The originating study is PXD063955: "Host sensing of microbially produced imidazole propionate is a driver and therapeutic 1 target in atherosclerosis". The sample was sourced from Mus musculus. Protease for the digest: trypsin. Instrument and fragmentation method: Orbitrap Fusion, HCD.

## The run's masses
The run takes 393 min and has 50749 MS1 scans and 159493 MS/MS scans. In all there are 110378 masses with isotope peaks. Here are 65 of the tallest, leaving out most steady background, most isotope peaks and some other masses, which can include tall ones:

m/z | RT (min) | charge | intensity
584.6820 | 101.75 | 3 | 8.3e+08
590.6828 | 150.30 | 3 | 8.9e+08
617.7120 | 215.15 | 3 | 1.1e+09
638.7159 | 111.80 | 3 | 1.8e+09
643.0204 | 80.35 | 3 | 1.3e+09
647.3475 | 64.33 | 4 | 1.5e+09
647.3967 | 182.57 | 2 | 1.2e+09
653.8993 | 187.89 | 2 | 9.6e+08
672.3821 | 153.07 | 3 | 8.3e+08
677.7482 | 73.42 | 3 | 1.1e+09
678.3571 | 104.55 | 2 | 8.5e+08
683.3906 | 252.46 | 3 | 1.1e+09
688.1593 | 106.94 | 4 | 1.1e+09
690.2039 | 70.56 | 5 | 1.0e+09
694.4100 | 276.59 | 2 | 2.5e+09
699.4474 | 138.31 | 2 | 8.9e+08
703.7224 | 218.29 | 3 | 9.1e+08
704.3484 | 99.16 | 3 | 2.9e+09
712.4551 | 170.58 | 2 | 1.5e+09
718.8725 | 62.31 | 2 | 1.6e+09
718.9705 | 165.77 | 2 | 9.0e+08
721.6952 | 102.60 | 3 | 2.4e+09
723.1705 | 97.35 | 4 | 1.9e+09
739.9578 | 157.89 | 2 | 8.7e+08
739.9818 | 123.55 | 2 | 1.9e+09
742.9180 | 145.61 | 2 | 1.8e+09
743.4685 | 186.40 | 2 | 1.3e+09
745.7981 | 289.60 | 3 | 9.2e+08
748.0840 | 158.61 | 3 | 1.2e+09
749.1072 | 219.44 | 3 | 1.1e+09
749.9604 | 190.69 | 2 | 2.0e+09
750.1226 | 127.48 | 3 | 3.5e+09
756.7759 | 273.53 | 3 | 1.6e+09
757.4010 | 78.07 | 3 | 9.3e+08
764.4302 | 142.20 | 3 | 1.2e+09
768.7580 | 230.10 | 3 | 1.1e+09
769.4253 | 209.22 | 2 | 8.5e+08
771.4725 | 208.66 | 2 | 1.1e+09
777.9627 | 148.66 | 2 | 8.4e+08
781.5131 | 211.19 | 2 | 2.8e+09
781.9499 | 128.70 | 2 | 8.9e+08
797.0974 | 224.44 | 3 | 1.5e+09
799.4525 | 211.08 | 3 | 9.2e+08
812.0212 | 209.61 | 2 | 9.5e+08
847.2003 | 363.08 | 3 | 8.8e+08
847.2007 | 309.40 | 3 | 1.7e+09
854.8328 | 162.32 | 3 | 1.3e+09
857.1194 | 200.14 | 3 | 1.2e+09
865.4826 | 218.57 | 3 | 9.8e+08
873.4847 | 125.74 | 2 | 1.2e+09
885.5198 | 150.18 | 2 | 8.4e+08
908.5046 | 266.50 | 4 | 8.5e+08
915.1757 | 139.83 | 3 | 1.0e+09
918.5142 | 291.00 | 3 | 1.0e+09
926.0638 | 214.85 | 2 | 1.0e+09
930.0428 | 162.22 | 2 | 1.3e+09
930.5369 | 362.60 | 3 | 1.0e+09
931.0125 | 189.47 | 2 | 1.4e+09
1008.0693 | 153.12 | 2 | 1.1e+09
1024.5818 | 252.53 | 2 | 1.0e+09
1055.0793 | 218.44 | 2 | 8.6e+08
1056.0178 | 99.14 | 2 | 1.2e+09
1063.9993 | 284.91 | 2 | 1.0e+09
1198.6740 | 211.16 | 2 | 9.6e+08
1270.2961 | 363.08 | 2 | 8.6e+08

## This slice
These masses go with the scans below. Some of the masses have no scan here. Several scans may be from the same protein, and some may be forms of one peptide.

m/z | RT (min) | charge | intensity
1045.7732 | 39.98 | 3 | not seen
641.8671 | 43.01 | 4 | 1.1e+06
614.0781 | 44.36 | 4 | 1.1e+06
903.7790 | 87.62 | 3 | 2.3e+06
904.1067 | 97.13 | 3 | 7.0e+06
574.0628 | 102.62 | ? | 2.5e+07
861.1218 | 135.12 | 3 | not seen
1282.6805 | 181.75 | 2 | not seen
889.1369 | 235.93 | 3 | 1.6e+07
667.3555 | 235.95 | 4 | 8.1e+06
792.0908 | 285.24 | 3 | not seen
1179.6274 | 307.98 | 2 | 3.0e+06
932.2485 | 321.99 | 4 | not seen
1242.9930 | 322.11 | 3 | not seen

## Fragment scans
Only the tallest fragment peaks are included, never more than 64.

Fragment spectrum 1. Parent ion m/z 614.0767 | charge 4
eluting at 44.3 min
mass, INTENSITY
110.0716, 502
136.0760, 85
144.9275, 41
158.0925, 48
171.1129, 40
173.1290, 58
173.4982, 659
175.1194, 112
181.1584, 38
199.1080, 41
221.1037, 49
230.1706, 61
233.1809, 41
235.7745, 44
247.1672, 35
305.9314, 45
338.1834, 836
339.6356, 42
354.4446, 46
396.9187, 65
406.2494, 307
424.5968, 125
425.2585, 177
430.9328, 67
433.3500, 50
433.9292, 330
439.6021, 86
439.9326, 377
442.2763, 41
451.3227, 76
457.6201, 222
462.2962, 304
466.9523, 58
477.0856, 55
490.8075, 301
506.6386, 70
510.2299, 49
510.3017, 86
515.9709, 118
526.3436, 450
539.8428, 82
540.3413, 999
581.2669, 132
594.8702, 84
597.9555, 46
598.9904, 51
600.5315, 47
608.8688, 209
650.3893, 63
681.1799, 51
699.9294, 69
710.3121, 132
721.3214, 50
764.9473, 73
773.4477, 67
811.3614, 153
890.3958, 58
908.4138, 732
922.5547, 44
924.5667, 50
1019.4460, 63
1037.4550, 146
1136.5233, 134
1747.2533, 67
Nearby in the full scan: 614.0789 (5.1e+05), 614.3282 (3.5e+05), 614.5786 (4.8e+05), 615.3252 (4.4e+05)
Labelled peaks:
175.1194 → y1 +R
338.1834 → y2 +Y
510.2299 → y4 +GD
581.2669 → y5 +A
710.3121 → y6 +E
811.3614 → y7 +T
908.4138 → y8 +P
1037.4550 → y9 +E
1136.5233 → y10 +V
462.2962 → b3^2+ +(tmtpro)-K(tmtpro)AD
490.8075 → b4^2+ +G
540.3413 → b5^2+ +V
608.8688 → b6^2+ +H
406.2494 → b6^3+
439.9326 → b7^3+ +T
773.4477 → b9^2+ +VE
515.9709 → b9^3+
158.0925 → y1-17
890.3958 → y8-18
1019.4460 → y9-18
650.3893 → b7-18^2+
699.9294 → b8-18^2+
171.1129 → int PT-28
199.1080 → int PT
110.0716 → Imm-H
136.0760 → Imm-Y
Matches:
- (tmtpro)-K(tmtpro)ADGVHTVEPTEAGDYR | 99%
From: Transmembrane emp24 domain-containing protein 1 (Tmed1, Q3V009)

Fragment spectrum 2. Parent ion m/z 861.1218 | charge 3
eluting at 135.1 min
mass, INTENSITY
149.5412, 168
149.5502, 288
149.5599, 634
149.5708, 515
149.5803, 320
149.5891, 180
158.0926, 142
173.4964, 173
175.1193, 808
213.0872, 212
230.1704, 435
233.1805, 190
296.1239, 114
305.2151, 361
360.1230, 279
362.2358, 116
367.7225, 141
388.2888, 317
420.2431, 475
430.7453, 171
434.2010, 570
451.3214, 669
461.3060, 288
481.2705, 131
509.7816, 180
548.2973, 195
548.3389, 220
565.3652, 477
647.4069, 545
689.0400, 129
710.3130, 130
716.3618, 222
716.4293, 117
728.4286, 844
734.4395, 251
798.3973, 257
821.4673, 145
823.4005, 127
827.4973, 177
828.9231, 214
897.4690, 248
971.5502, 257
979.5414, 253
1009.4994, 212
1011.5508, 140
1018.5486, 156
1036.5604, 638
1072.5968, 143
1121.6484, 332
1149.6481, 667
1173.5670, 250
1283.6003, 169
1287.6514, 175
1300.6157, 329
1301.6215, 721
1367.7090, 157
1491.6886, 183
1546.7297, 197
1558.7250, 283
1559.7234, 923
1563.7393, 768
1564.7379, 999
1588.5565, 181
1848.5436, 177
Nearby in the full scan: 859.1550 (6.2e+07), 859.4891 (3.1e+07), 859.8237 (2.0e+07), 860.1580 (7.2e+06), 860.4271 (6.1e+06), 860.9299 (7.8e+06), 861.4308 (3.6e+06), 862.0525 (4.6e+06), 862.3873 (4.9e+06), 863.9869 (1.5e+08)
Labelled peaks:
451.3214 → y1 +K(tmtpro)
565.3652 → y2 +N
728.4286 → y3 +Y
827.4973 → y4 +V
971.5502 → y6 +GS
1072.5968 → y7 +T
716.3618 → y10^2+ +PDM(ox)
362.2358 → b1 +(tmtpro)-G
461.3060 → b2 +V
548.3389 → b3 +S
647.4069 → b4 +V
734.4395 → b5 +S
821.4673 → b6 +S
979.5414 → b8 +GT
1036.5604 → b9 +G
1149.6481 → b10 +L
1367.7090 → y10-64
716.4293 → b5-18
1018.5486 → b9-18
1121.6484 → a10
360.1230 → int PDM(ox)
305.2151 → whole tag
Matches:
- (tmtpro)-GVSVSSGTGLPDM(ox)TGSVYNK(tmtpro) picked at isotope +1 | 95%
From: Ubiquitin-associated protein 2 (Ubap2, Q91VX2)

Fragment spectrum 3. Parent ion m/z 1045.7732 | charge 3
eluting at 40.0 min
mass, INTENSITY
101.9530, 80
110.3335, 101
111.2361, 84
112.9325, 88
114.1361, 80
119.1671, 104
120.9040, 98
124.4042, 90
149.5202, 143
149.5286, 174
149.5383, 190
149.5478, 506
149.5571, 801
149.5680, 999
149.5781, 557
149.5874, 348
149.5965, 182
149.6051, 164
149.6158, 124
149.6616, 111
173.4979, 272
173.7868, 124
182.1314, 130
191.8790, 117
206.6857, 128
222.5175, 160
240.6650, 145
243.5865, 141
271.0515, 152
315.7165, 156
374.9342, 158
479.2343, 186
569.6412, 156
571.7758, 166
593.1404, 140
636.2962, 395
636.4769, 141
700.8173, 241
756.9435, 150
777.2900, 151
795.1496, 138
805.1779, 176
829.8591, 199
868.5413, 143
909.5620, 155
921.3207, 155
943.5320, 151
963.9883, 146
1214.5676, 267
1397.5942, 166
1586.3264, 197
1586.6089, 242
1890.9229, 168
Labelled peaks:
479.2343 → b6^2+
571.7758 → b8^2+ +QG
636.2962 → b9^2+ +E
700.8173 → b10^2+ +E
829.8591 → b12^2+ +EE
Matches:
- (tmtpro)-EEAHGEQGEEEEEEEEEEDVAENR | 60%
From: Nischarin (Nisch, Q80TM9), if the peptide is right

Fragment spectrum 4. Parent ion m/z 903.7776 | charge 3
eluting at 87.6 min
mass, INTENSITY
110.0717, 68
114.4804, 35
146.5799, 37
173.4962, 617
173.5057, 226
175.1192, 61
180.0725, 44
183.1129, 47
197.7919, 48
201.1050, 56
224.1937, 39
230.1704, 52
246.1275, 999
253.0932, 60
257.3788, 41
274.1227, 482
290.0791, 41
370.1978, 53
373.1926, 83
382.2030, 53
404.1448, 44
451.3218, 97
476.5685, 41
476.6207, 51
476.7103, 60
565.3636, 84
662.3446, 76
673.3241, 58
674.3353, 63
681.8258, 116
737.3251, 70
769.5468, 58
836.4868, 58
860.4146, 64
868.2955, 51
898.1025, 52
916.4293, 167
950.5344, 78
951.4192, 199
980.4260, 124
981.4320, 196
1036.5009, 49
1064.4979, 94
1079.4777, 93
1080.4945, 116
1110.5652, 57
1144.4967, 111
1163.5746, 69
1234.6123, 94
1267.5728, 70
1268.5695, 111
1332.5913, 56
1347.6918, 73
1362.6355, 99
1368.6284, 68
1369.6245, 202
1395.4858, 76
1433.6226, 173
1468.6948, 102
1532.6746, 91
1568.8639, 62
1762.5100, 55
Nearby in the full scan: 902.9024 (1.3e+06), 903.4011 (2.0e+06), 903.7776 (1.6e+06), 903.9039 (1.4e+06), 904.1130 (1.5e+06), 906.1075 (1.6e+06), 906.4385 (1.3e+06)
Labelled peaks:
451.3218 → y1 +K(tmtpro)
565.3636 → y2 +N
836.4868 → y5 +GDV
950.5344 → y6 +N
1110.5652 → y7 +C(cam)
1362.6355 → y9 +HD
681.8258 → y9^2+
662.3446 → b3 +(tmtpro)-NQD
951.4192 → b5 +EC(cam)
1064.4979 → b6 +I
1163.5746 → b7 +V
1234.6123 → b8 +A
1347.6918 → b9 +L
898.1025 → prec-17^3+
110.0717 → Imm-H
Matches:
- (tmtpro)-NQDEC(cam)IVALHDC(cam)NGDVNK(tmtpro) | 99%
From: Ubiquitin-associated protein 2 (Ubap2, Q91VX2)

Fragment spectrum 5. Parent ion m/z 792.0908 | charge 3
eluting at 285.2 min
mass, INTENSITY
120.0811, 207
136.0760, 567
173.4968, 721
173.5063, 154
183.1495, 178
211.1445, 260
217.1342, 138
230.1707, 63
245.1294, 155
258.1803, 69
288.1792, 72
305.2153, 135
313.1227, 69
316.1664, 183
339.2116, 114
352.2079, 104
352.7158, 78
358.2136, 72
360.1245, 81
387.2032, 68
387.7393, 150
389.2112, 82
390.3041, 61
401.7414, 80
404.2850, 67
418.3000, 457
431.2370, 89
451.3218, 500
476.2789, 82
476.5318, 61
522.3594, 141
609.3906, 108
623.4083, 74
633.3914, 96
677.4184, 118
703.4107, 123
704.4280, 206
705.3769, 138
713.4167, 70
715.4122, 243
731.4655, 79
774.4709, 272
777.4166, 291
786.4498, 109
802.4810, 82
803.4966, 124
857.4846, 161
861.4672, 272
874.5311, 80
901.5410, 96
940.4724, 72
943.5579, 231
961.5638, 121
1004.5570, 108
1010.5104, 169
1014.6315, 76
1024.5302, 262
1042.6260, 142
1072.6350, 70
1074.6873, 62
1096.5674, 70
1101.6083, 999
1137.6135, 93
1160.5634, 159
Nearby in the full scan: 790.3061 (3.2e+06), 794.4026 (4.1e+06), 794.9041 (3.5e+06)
Labelled peaks:
715.4122 → y7
358.2136 → y7^2+
786.4498 → y8 +A
857.4846 → y9 +A
1004.5570 → y10 +F
1101.6083 → y11 +P
418.3000 → b1 +(tmtpro)-L
777.4166 → b4 +PM(ox)D
940.4724 → b5 +Y
1160.5634 → b7 +YG
316.1664 → y3-17
713.4167 → b4-64
1096.5674 → b7-64
390.3041 → a1
360.1245 → int PM(ox)D
387.2032 → int PFAA
120.0811 → Imm-F
136.0760 → Imm-Y
305.2153 → whole tag
Matches:
- (tmtpro)-LPM(ox)DYYGIPFAAPTALASR | 90%
From: Ubiquitin-associated protein 2 (Ubap2, Q91VX2)

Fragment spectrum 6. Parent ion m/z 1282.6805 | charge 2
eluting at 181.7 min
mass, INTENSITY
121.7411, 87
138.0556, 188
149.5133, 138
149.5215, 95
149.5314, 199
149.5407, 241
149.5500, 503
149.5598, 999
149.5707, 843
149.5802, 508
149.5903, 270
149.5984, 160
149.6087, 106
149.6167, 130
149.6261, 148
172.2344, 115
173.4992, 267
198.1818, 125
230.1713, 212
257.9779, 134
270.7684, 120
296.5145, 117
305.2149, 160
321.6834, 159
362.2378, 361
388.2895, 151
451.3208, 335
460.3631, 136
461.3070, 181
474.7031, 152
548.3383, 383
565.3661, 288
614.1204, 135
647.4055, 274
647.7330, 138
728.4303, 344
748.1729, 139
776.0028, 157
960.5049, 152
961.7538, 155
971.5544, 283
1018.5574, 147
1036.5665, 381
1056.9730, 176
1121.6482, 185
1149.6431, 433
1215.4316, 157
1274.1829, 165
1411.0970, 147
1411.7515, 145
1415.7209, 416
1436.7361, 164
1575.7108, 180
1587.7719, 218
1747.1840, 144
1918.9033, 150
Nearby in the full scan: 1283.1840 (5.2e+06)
Labelled peaks:
451.3208 → y1 +K(tmtpro)
565.3661 → y2 +N
728.4303 → y3 +Y
971.5544 → y6 +GSV
1415.7209 → y10
362.2378 → b1 +(tmtpro)-G
461.3070 → b2 +V
548.3383 → b3 +S
647.4055 → b4 +V
1036.5665 → b9
1149.6431 → b10 +L
1018.5574 → b9-18
1121.6482 → a10
1274.1829 → prec-17^2+
305.2149 → whole tag
Matches:
- (tmtpro)-GVSVSSGTGLPDMTGSVYNK(tmtpro) | 99%
From: Ubiquitin-associated protein 2 (Ubap2, Q91VX2)

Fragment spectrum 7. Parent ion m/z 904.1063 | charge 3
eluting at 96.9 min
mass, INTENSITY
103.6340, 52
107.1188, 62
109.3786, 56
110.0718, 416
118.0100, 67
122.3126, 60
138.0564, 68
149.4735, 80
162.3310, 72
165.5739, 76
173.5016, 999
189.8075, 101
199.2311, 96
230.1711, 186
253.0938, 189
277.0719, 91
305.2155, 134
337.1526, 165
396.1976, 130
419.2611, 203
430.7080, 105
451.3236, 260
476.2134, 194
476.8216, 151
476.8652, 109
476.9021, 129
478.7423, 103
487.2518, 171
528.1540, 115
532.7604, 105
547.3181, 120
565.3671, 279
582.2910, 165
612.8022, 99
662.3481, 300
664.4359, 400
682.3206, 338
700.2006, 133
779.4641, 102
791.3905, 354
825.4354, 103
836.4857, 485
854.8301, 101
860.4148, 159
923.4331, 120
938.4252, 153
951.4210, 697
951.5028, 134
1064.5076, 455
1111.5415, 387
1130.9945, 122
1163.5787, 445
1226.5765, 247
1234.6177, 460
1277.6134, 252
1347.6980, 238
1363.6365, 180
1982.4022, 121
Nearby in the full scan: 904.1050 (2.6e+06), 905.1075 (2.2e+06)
Compared with scan 4, the neutral mass is about 0.99 Da heavier. Shared peaks include that scan's b5, b6, b7, b8, b9, y1, y2 and y5. Shifted by that mass, divided by the ion's charge: that scan's y7 to 1111.5415, y9 to 1363.6365, y9^2+ to 682.3206.
Labelled peaks:
451.3236 → y1 +K(tmtpro)
565.3671 → y2 +N
664.4359 → y3 +V
779.4641 → y4 +D
836.4857 → y5 +G
1111.5415 → y7 +C(cam)N(deam)
1226.5765 → y8 +D
1363.6365 → y9 +H
682.3206 → y9^2+
419.2611 → b1 +(tmtpro)-N
547.3181 → b2 +Q
662.3481 → b3 +D
791.3905 → b4 +E
951.4210 → b5 +C(cam)
1064.5076 → b6 +I
1163.5787 → b7 +V
1234.6177 → b8 +A
1347.6980 → b9 +L
923.4331 → a5
253.0938 → int HD
528.1540 → int HDC(cam)N(deam)
110.0718 → Imm-H
305.2155 → whole tag
Matches:
- (tmtpro)-NQDEC(cam)IVALHDC(cam)N(deam)GDVNK(tmtpro) | 99%
From: Ubiquitin-associated protein 2 (Ubap2, Q91VX2)

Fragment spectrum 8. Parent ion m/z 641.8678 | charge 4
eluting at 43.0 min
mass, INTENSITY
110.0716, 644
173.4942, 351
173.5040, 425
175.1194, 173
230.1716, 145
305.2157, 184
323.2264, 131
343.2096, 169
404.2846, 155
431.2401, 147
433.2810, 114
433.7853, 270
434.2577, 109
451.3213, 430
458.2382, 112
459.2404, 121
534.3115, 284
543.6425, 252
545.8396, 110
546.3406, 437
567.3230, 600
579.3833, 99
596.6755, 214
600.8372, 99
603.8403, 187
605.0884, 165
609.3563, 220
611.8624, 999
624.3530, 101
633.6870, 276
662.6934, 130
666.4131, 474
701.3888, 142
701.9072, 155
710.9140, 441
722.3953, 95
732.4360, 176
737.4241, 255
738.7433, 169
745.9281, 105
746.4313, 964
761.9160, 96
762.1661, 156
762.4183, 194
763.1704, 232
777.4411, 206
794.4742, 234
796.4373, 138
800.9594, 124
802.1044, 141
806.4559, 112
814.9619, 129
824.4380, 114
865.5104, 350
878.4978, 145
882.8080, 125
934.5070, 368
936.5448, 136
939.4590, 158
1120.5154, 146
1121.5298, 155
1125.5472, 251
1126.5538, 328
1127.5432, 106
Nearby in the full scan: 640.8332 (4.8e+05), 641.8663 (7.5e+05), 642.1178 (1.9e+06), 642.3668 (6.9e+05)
Labelled peaks:
451.3213 → y1 +K(tmtpro)
579.3833 → y2 +Q
666.4131 → y3 +S
794.4742 → y4 +Q
865.5104 → y5 +A
936.5448 → y6 +A
434.2577 → b1 +(tmtpro)-E
433.7853 → b2^2+ +K(tmtpro)
546.3406 → b4^2+ +PQ
611.8624 → b5^2+ +M
710.9140 → b7^2+ +PT
746.4313 → b8^2+ +A
814.9619 → b9^2+ +H
543.6425 → b9^3+
567.3230 → b10^3+ +A
633.6870 → b12^3+ +AQ
662.6934 → b13^3+ +S
777.4411 → y4-17
701.9072 → b7-18^2+
737.4241 → b8-18^2+
110.0716 → Imm-H
305.2157 → whole tag
Matches:
- (tmtpro)-EK(tmtpro)PQMPTAHAAQSQK(tmtpro) | 99%
From: Ubiquitin-associated protein 2 (Ubap2, Q91VX2)

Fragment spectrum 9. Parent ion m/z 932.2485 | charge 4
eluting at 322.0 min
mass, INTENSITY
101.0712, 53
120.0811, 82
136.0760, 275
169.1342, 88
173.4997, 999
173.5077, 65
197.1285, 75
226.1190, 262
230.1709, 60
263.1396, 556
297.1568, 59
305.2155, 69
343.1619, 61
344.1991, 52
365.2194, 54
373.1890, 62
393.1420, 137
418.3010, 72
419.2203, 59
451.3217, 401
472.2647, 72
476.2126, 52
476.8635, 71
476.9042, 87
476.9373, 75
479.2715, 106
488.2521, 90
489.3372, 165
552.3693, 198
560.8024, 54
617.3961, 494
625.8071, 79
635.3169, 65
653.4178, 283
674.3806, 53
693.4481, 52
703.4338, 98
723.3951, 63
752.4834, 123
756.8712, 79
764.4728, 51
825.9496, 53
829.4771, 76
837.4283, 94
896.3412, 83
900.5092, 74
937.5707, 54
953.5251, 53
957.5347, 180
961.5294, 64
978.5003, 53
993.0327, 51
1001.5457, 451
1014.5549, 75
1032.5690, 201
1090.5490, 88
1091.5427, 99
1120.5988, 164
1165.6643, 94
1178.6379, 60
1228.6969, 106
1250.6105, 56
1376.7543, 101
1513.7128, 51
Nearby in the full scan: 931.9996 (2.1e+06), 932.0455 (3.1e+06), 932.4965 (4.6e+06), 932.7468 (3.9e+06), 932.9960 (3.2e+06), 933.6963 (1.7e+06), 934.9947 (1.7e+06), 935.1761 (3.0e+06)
Labelled peaks:
451.3217 → y1 +K(tmtpro)
552.3693 → y2 +T
653.4178 → y3 +T
752.4834 → y4 +V
937.5707 → y6 +NA
1165.6643 → y8 +PM
1001.5457 → y16^2+
489.3372 → b2 +(tmtpro)-AI
617.3961 → b3 +Q
829.4771 → b5 +PD
900.5092 → b6 +A
957.5347 → b7 +G
1120.5988 → b8 +Y
993.0327 → y16-17^2+
343.1619 → int NDL
365.2194 → int PPIG
393.1420 → int YND
101.0712 → Imm-Q
136.0760 → Imm-Y
305.2155 → whole tag
Matches:
- (tmtpro)-AIQPDAGYYNDLVPPIGMLNNPMNAVTTK(tmtpro) | 90%
From: pre-mRNA 3' end processing protein WDR33 (Wdr33, Q8K4P0)

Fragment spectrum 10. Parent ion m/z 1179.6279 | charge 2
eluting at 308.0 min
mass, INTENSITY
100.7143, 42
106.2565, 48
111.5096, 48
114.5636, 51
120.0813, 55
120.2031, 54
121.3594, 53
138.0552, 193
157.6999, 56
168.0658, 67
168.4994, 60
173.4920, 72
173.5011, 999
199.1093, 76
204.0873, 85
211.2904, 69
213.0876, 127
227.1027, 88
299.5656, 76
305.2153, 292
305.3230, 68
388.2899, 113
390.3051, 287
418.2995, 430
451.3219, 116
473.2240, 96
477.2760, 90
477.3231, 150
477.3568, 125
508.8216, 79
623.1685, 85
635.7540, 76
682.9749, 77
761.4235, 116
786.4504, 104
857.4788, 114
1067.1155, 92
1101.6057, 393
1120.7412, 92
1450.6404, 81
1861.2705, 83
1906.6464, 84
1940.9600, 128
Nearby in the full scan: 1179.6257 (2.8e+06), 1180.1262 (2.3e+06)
Relative to scan 5, this peptide measures about 16.01 Da lighter. The peaks in common include scan 5's b1, y8, y9 and y11. Shifted by that mass: that scan's b4 to 761.4235.
Labelled peaks:
786.4504 → y8
857.4788 → y9 +A
1101.6057 → y11 +PF
1940.9600 → y18
418.2995 → b1 +(tmtpro)-L
761.4235 → b4 +PMD
390.3051 → a1
120.0813 → Imm-F
305.2153 → whole tag
Matches:
- (tmtpro)-LPMDYYGIPFAAPTALASR | 90%
From: Ubiquitin-associated protein 2 (Ubap2, Q91VX2)

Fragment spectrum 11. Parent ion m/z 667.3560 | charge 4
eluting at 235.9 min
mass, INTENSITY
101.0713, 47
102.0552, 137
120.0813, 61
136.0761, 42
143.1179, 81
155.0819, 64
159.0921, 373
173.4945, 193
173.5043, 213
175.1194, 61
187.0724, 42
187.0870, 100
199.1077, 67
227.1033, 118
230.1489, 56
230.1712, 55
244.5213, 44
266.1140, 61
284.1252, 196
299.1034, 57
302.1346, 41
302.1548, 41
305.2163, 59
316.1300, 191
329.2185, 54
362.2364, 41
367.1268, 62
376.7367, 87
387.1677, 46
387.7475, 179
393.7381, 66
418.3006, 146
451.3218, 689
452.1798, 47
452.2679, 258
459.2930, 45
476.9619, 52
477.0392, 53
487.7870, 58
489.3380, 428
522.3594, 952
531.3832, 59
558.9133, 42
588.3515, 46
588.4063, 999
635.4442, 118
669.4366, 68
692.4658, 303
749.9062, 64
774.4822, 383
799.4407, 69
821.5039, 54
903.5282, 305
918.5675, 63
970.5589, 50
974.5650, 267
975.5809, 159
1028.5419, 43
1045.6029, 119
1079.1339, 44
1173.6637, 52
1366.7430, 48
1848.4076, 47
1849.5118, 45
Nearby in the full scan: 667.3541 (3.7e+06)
Labelled peaks:
451.3218 → y1 +K(tmtpro)
522.3594 → y2 +A
635.4442 → y3 +L
692.4658 → y4 +G
821.5039 → y5 +E
918.5675 → y6 +P
975.5809 → y7 +G
418.3006 → b1 +(tmtpro)-L
489.3380 → b2 +A
588.4063 → b3 +V
774.4822 → b4 +W
903.5282 → b5 +E
974.5650 → b6 +A
1045.6029 → b7 +A
1173.6637 → b8 +Q
155.0819 → int GP
187.0724 → int EG
199.1077 → int PE-28
227.1033 → int PE
266.1140 → int EGP-18
284.1252 → int EGP
316.1300 → int WE
387.1677 → int WEA
101.0713 → Imm-Q
102.0552 → Imm-E
159.0921 → Imm-W
305.2163 → whole tag
Matches:
- (tmtpro)-LAVWEAAQN(deam)GTDEGPEGLAK(tmtpro) picked at isotope +1 | 85%
From: Ubiquitin-associated protein 2 (Ubap2, Q91VX2)

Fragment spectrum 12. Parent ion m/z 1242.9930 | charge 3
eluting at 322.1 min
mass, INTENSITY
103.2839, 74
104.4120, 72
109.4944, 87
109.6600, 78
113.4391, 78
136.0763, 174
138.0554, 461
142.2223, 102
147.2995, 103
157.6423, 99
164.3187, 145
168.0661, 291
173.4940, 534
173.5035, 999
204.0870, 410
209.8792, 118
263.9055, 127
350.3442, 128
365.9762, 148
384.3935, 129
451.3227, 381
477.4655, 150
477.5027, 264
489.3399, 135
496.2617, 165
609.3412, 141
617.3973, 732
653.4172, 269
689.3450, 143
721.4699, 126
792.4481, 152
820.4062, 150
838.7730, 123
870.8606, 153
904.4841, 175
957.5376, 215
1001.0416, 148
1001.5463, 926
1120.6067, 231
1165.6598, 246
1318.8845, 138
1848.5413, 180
Labelled peaks:
451.3227 → y1 +K(tmtpro)
653.4172 → y3 +TT
1165.6598 → y8
904.4841 → y14^2+
1001.5463 → y16^2+ +PP
489.3399 → b2 +(tmtpro)-AI
617.3973 → b3 +Q
957.5376 → b7
1120.6067 → b8 +Y
496.2617 → int PPIGM
136.0763 → Imm-Y
Matches:
- (tmtpro)-AIQPDAGYYNDLVPPIGMLNNPMNAVTTK(tmtpro) picked at isotope +1 | 85%
From: pre-mRNA 3' end processing protein WDR33 (Wdr33, Q8K4P0)

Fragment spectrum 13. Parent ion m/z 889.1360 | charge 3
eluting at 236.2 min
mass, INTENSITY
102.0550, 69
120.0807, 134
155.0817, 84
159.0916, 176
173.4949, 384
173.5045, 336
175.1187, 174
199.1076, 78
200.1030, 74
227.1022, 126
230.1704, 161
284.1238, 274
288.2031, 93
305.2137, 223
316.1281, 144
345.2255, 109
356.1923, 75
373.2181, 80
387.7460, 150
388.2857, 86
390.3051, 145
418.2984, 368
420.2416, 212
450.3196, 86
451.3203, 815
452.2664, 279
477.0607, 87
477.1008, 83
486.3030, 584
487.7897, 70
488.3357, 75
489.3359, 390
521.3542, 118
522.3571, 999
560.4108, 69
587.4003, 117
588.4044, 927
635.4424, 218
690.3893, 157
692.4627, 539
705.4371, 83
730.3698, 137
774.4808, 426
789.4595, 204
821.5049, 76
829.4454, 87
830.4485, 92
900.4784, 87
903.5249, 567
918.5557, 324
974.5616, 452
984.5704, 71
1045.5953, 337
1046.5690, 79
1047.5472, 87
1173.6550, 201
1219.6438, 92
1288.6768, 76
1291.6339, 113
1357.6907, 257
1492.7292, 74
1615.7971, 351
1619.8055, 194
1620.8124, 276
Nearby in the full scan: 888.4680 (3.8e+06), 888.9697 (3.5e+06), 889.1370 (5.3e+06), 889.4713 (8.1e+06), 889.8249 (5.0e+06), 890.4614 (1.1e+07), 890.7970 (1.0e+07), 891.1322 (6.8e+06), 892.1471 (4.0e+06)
Labelled peaks:
451.3203 → y1 +K(tmtpro)
522.3571 → y2 +A
635.4424 → y3 +L
692.4627 → y4 +G
821.5049 → y5 +E
918.5557 → y6 +P
1219.6438 → y9 +DEG
1492.7292 → y12 +N(deam)GT
1620.8124 → y13 +Q
418.2984 → b1 +(tmtpro)-L
489.3359 → b2 +A
588.4044 → b3 +V
774.4808 → b4 +W
903.5249 → b5 +E
974.5616 → b6 +A
1045.5953 → b7 +A
1173.6550 → b8 +Q
1288.6768 → b9 +N(deam)
390.3051 → a1
560.4108 → a3
155.0817 → int GP
199.1076 → int PE-28
200.1030 → int AQ
227.1022 → int PE
284.1238 → int EGP
316.1281 → int WE
102.0550 → Imm-E
159.0916 → Imm-W
305.2137 → whole tag
Matches:
- (tmtpro)-LAVWEAAQN(deam)GTDEGPEGLAK(tmtpro) | 98%
From: Ubiquitin-associated protein 2 (Ubap2, Q91VX2)

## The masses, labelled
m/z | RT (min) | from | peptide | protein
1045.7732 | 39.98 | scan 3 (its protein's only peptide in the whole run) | (tmtpro)-EEAHGEQGEEEEEEEEEEDVAENR (uncertain) | Nisch, if the peptide is right (rests on one peptide)
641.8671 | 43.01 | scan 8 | (tmtpro)-EK(tmtpro)PQMPTAHAAQSQK(tmtpro) | Ubap2
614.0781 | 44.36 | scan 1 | (tmtpro)-K(tmtpro)ADGVHTVEPTEAGDYR | Tmed1
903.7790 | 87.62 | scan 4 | (tmtpro)-NQDEC(cam)IVALHDC(cam)NGDVNK(tmtpro) | Ubap2
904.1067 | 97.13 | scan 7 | (tmtpro)-NQDEC(cam)IVALHDC(cam)N(deam)GDVNK(tmtpro) | Ubap2
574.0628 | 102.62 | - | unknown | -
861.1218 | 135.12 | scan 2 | (tmtpro)-GVSVSSGTGLPDM(ox)TGSVYNK(tmtpro) picked at isotope +1 | Ubap2
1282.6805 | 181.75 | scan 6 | (tmtpro)-GVSVSSGTGLPDMTGSVYNK(tmtpro) | Ubap2
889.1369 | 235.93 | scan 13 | (tmtpro)-LAVWEAAQN(deam)GTDEGPEGLAK(tmtpro) | Ubap2
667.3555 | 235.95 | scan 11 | (tmtpro)-LAVWEAAQN(deam)GTDEGPEGLAK(tmtpro) picked at isotope +1 | Ubap2
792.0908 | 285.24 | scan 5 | (tmtpro)-LPM(ox)DYYGIPFAAPTALASR | Ubap2
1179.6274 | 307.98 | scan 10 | (tmtpro)-LPMDYYGIPFAAPTALASR | Ubap2
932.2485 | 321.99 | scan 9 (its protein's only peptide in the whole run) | (tmtpro)-AIQPDAGYYNDLVPPIGMLNNPMNAVTTK(tmtpro) | Wdr33 (rests on one peptide)
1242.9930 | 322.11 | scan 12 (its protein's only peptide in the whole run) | (tmtpro)-AIQPDAGYYNDLVPPIGMLNNPMNAVTTK(tmtpro) picked at isotope +1 | Wdr33 (rests on one peptide)

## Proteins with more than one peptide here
- Scans 2, 4, 5, 6, 7, 8, 10, 11 and 13: 5 peptides of Ubiquitin-associated protein 2 (Ubap2, Q91VX2). These scans cover residues 15-29, 67-84, 212-231, 849-867 and 1016-1035 of its 1132 residues.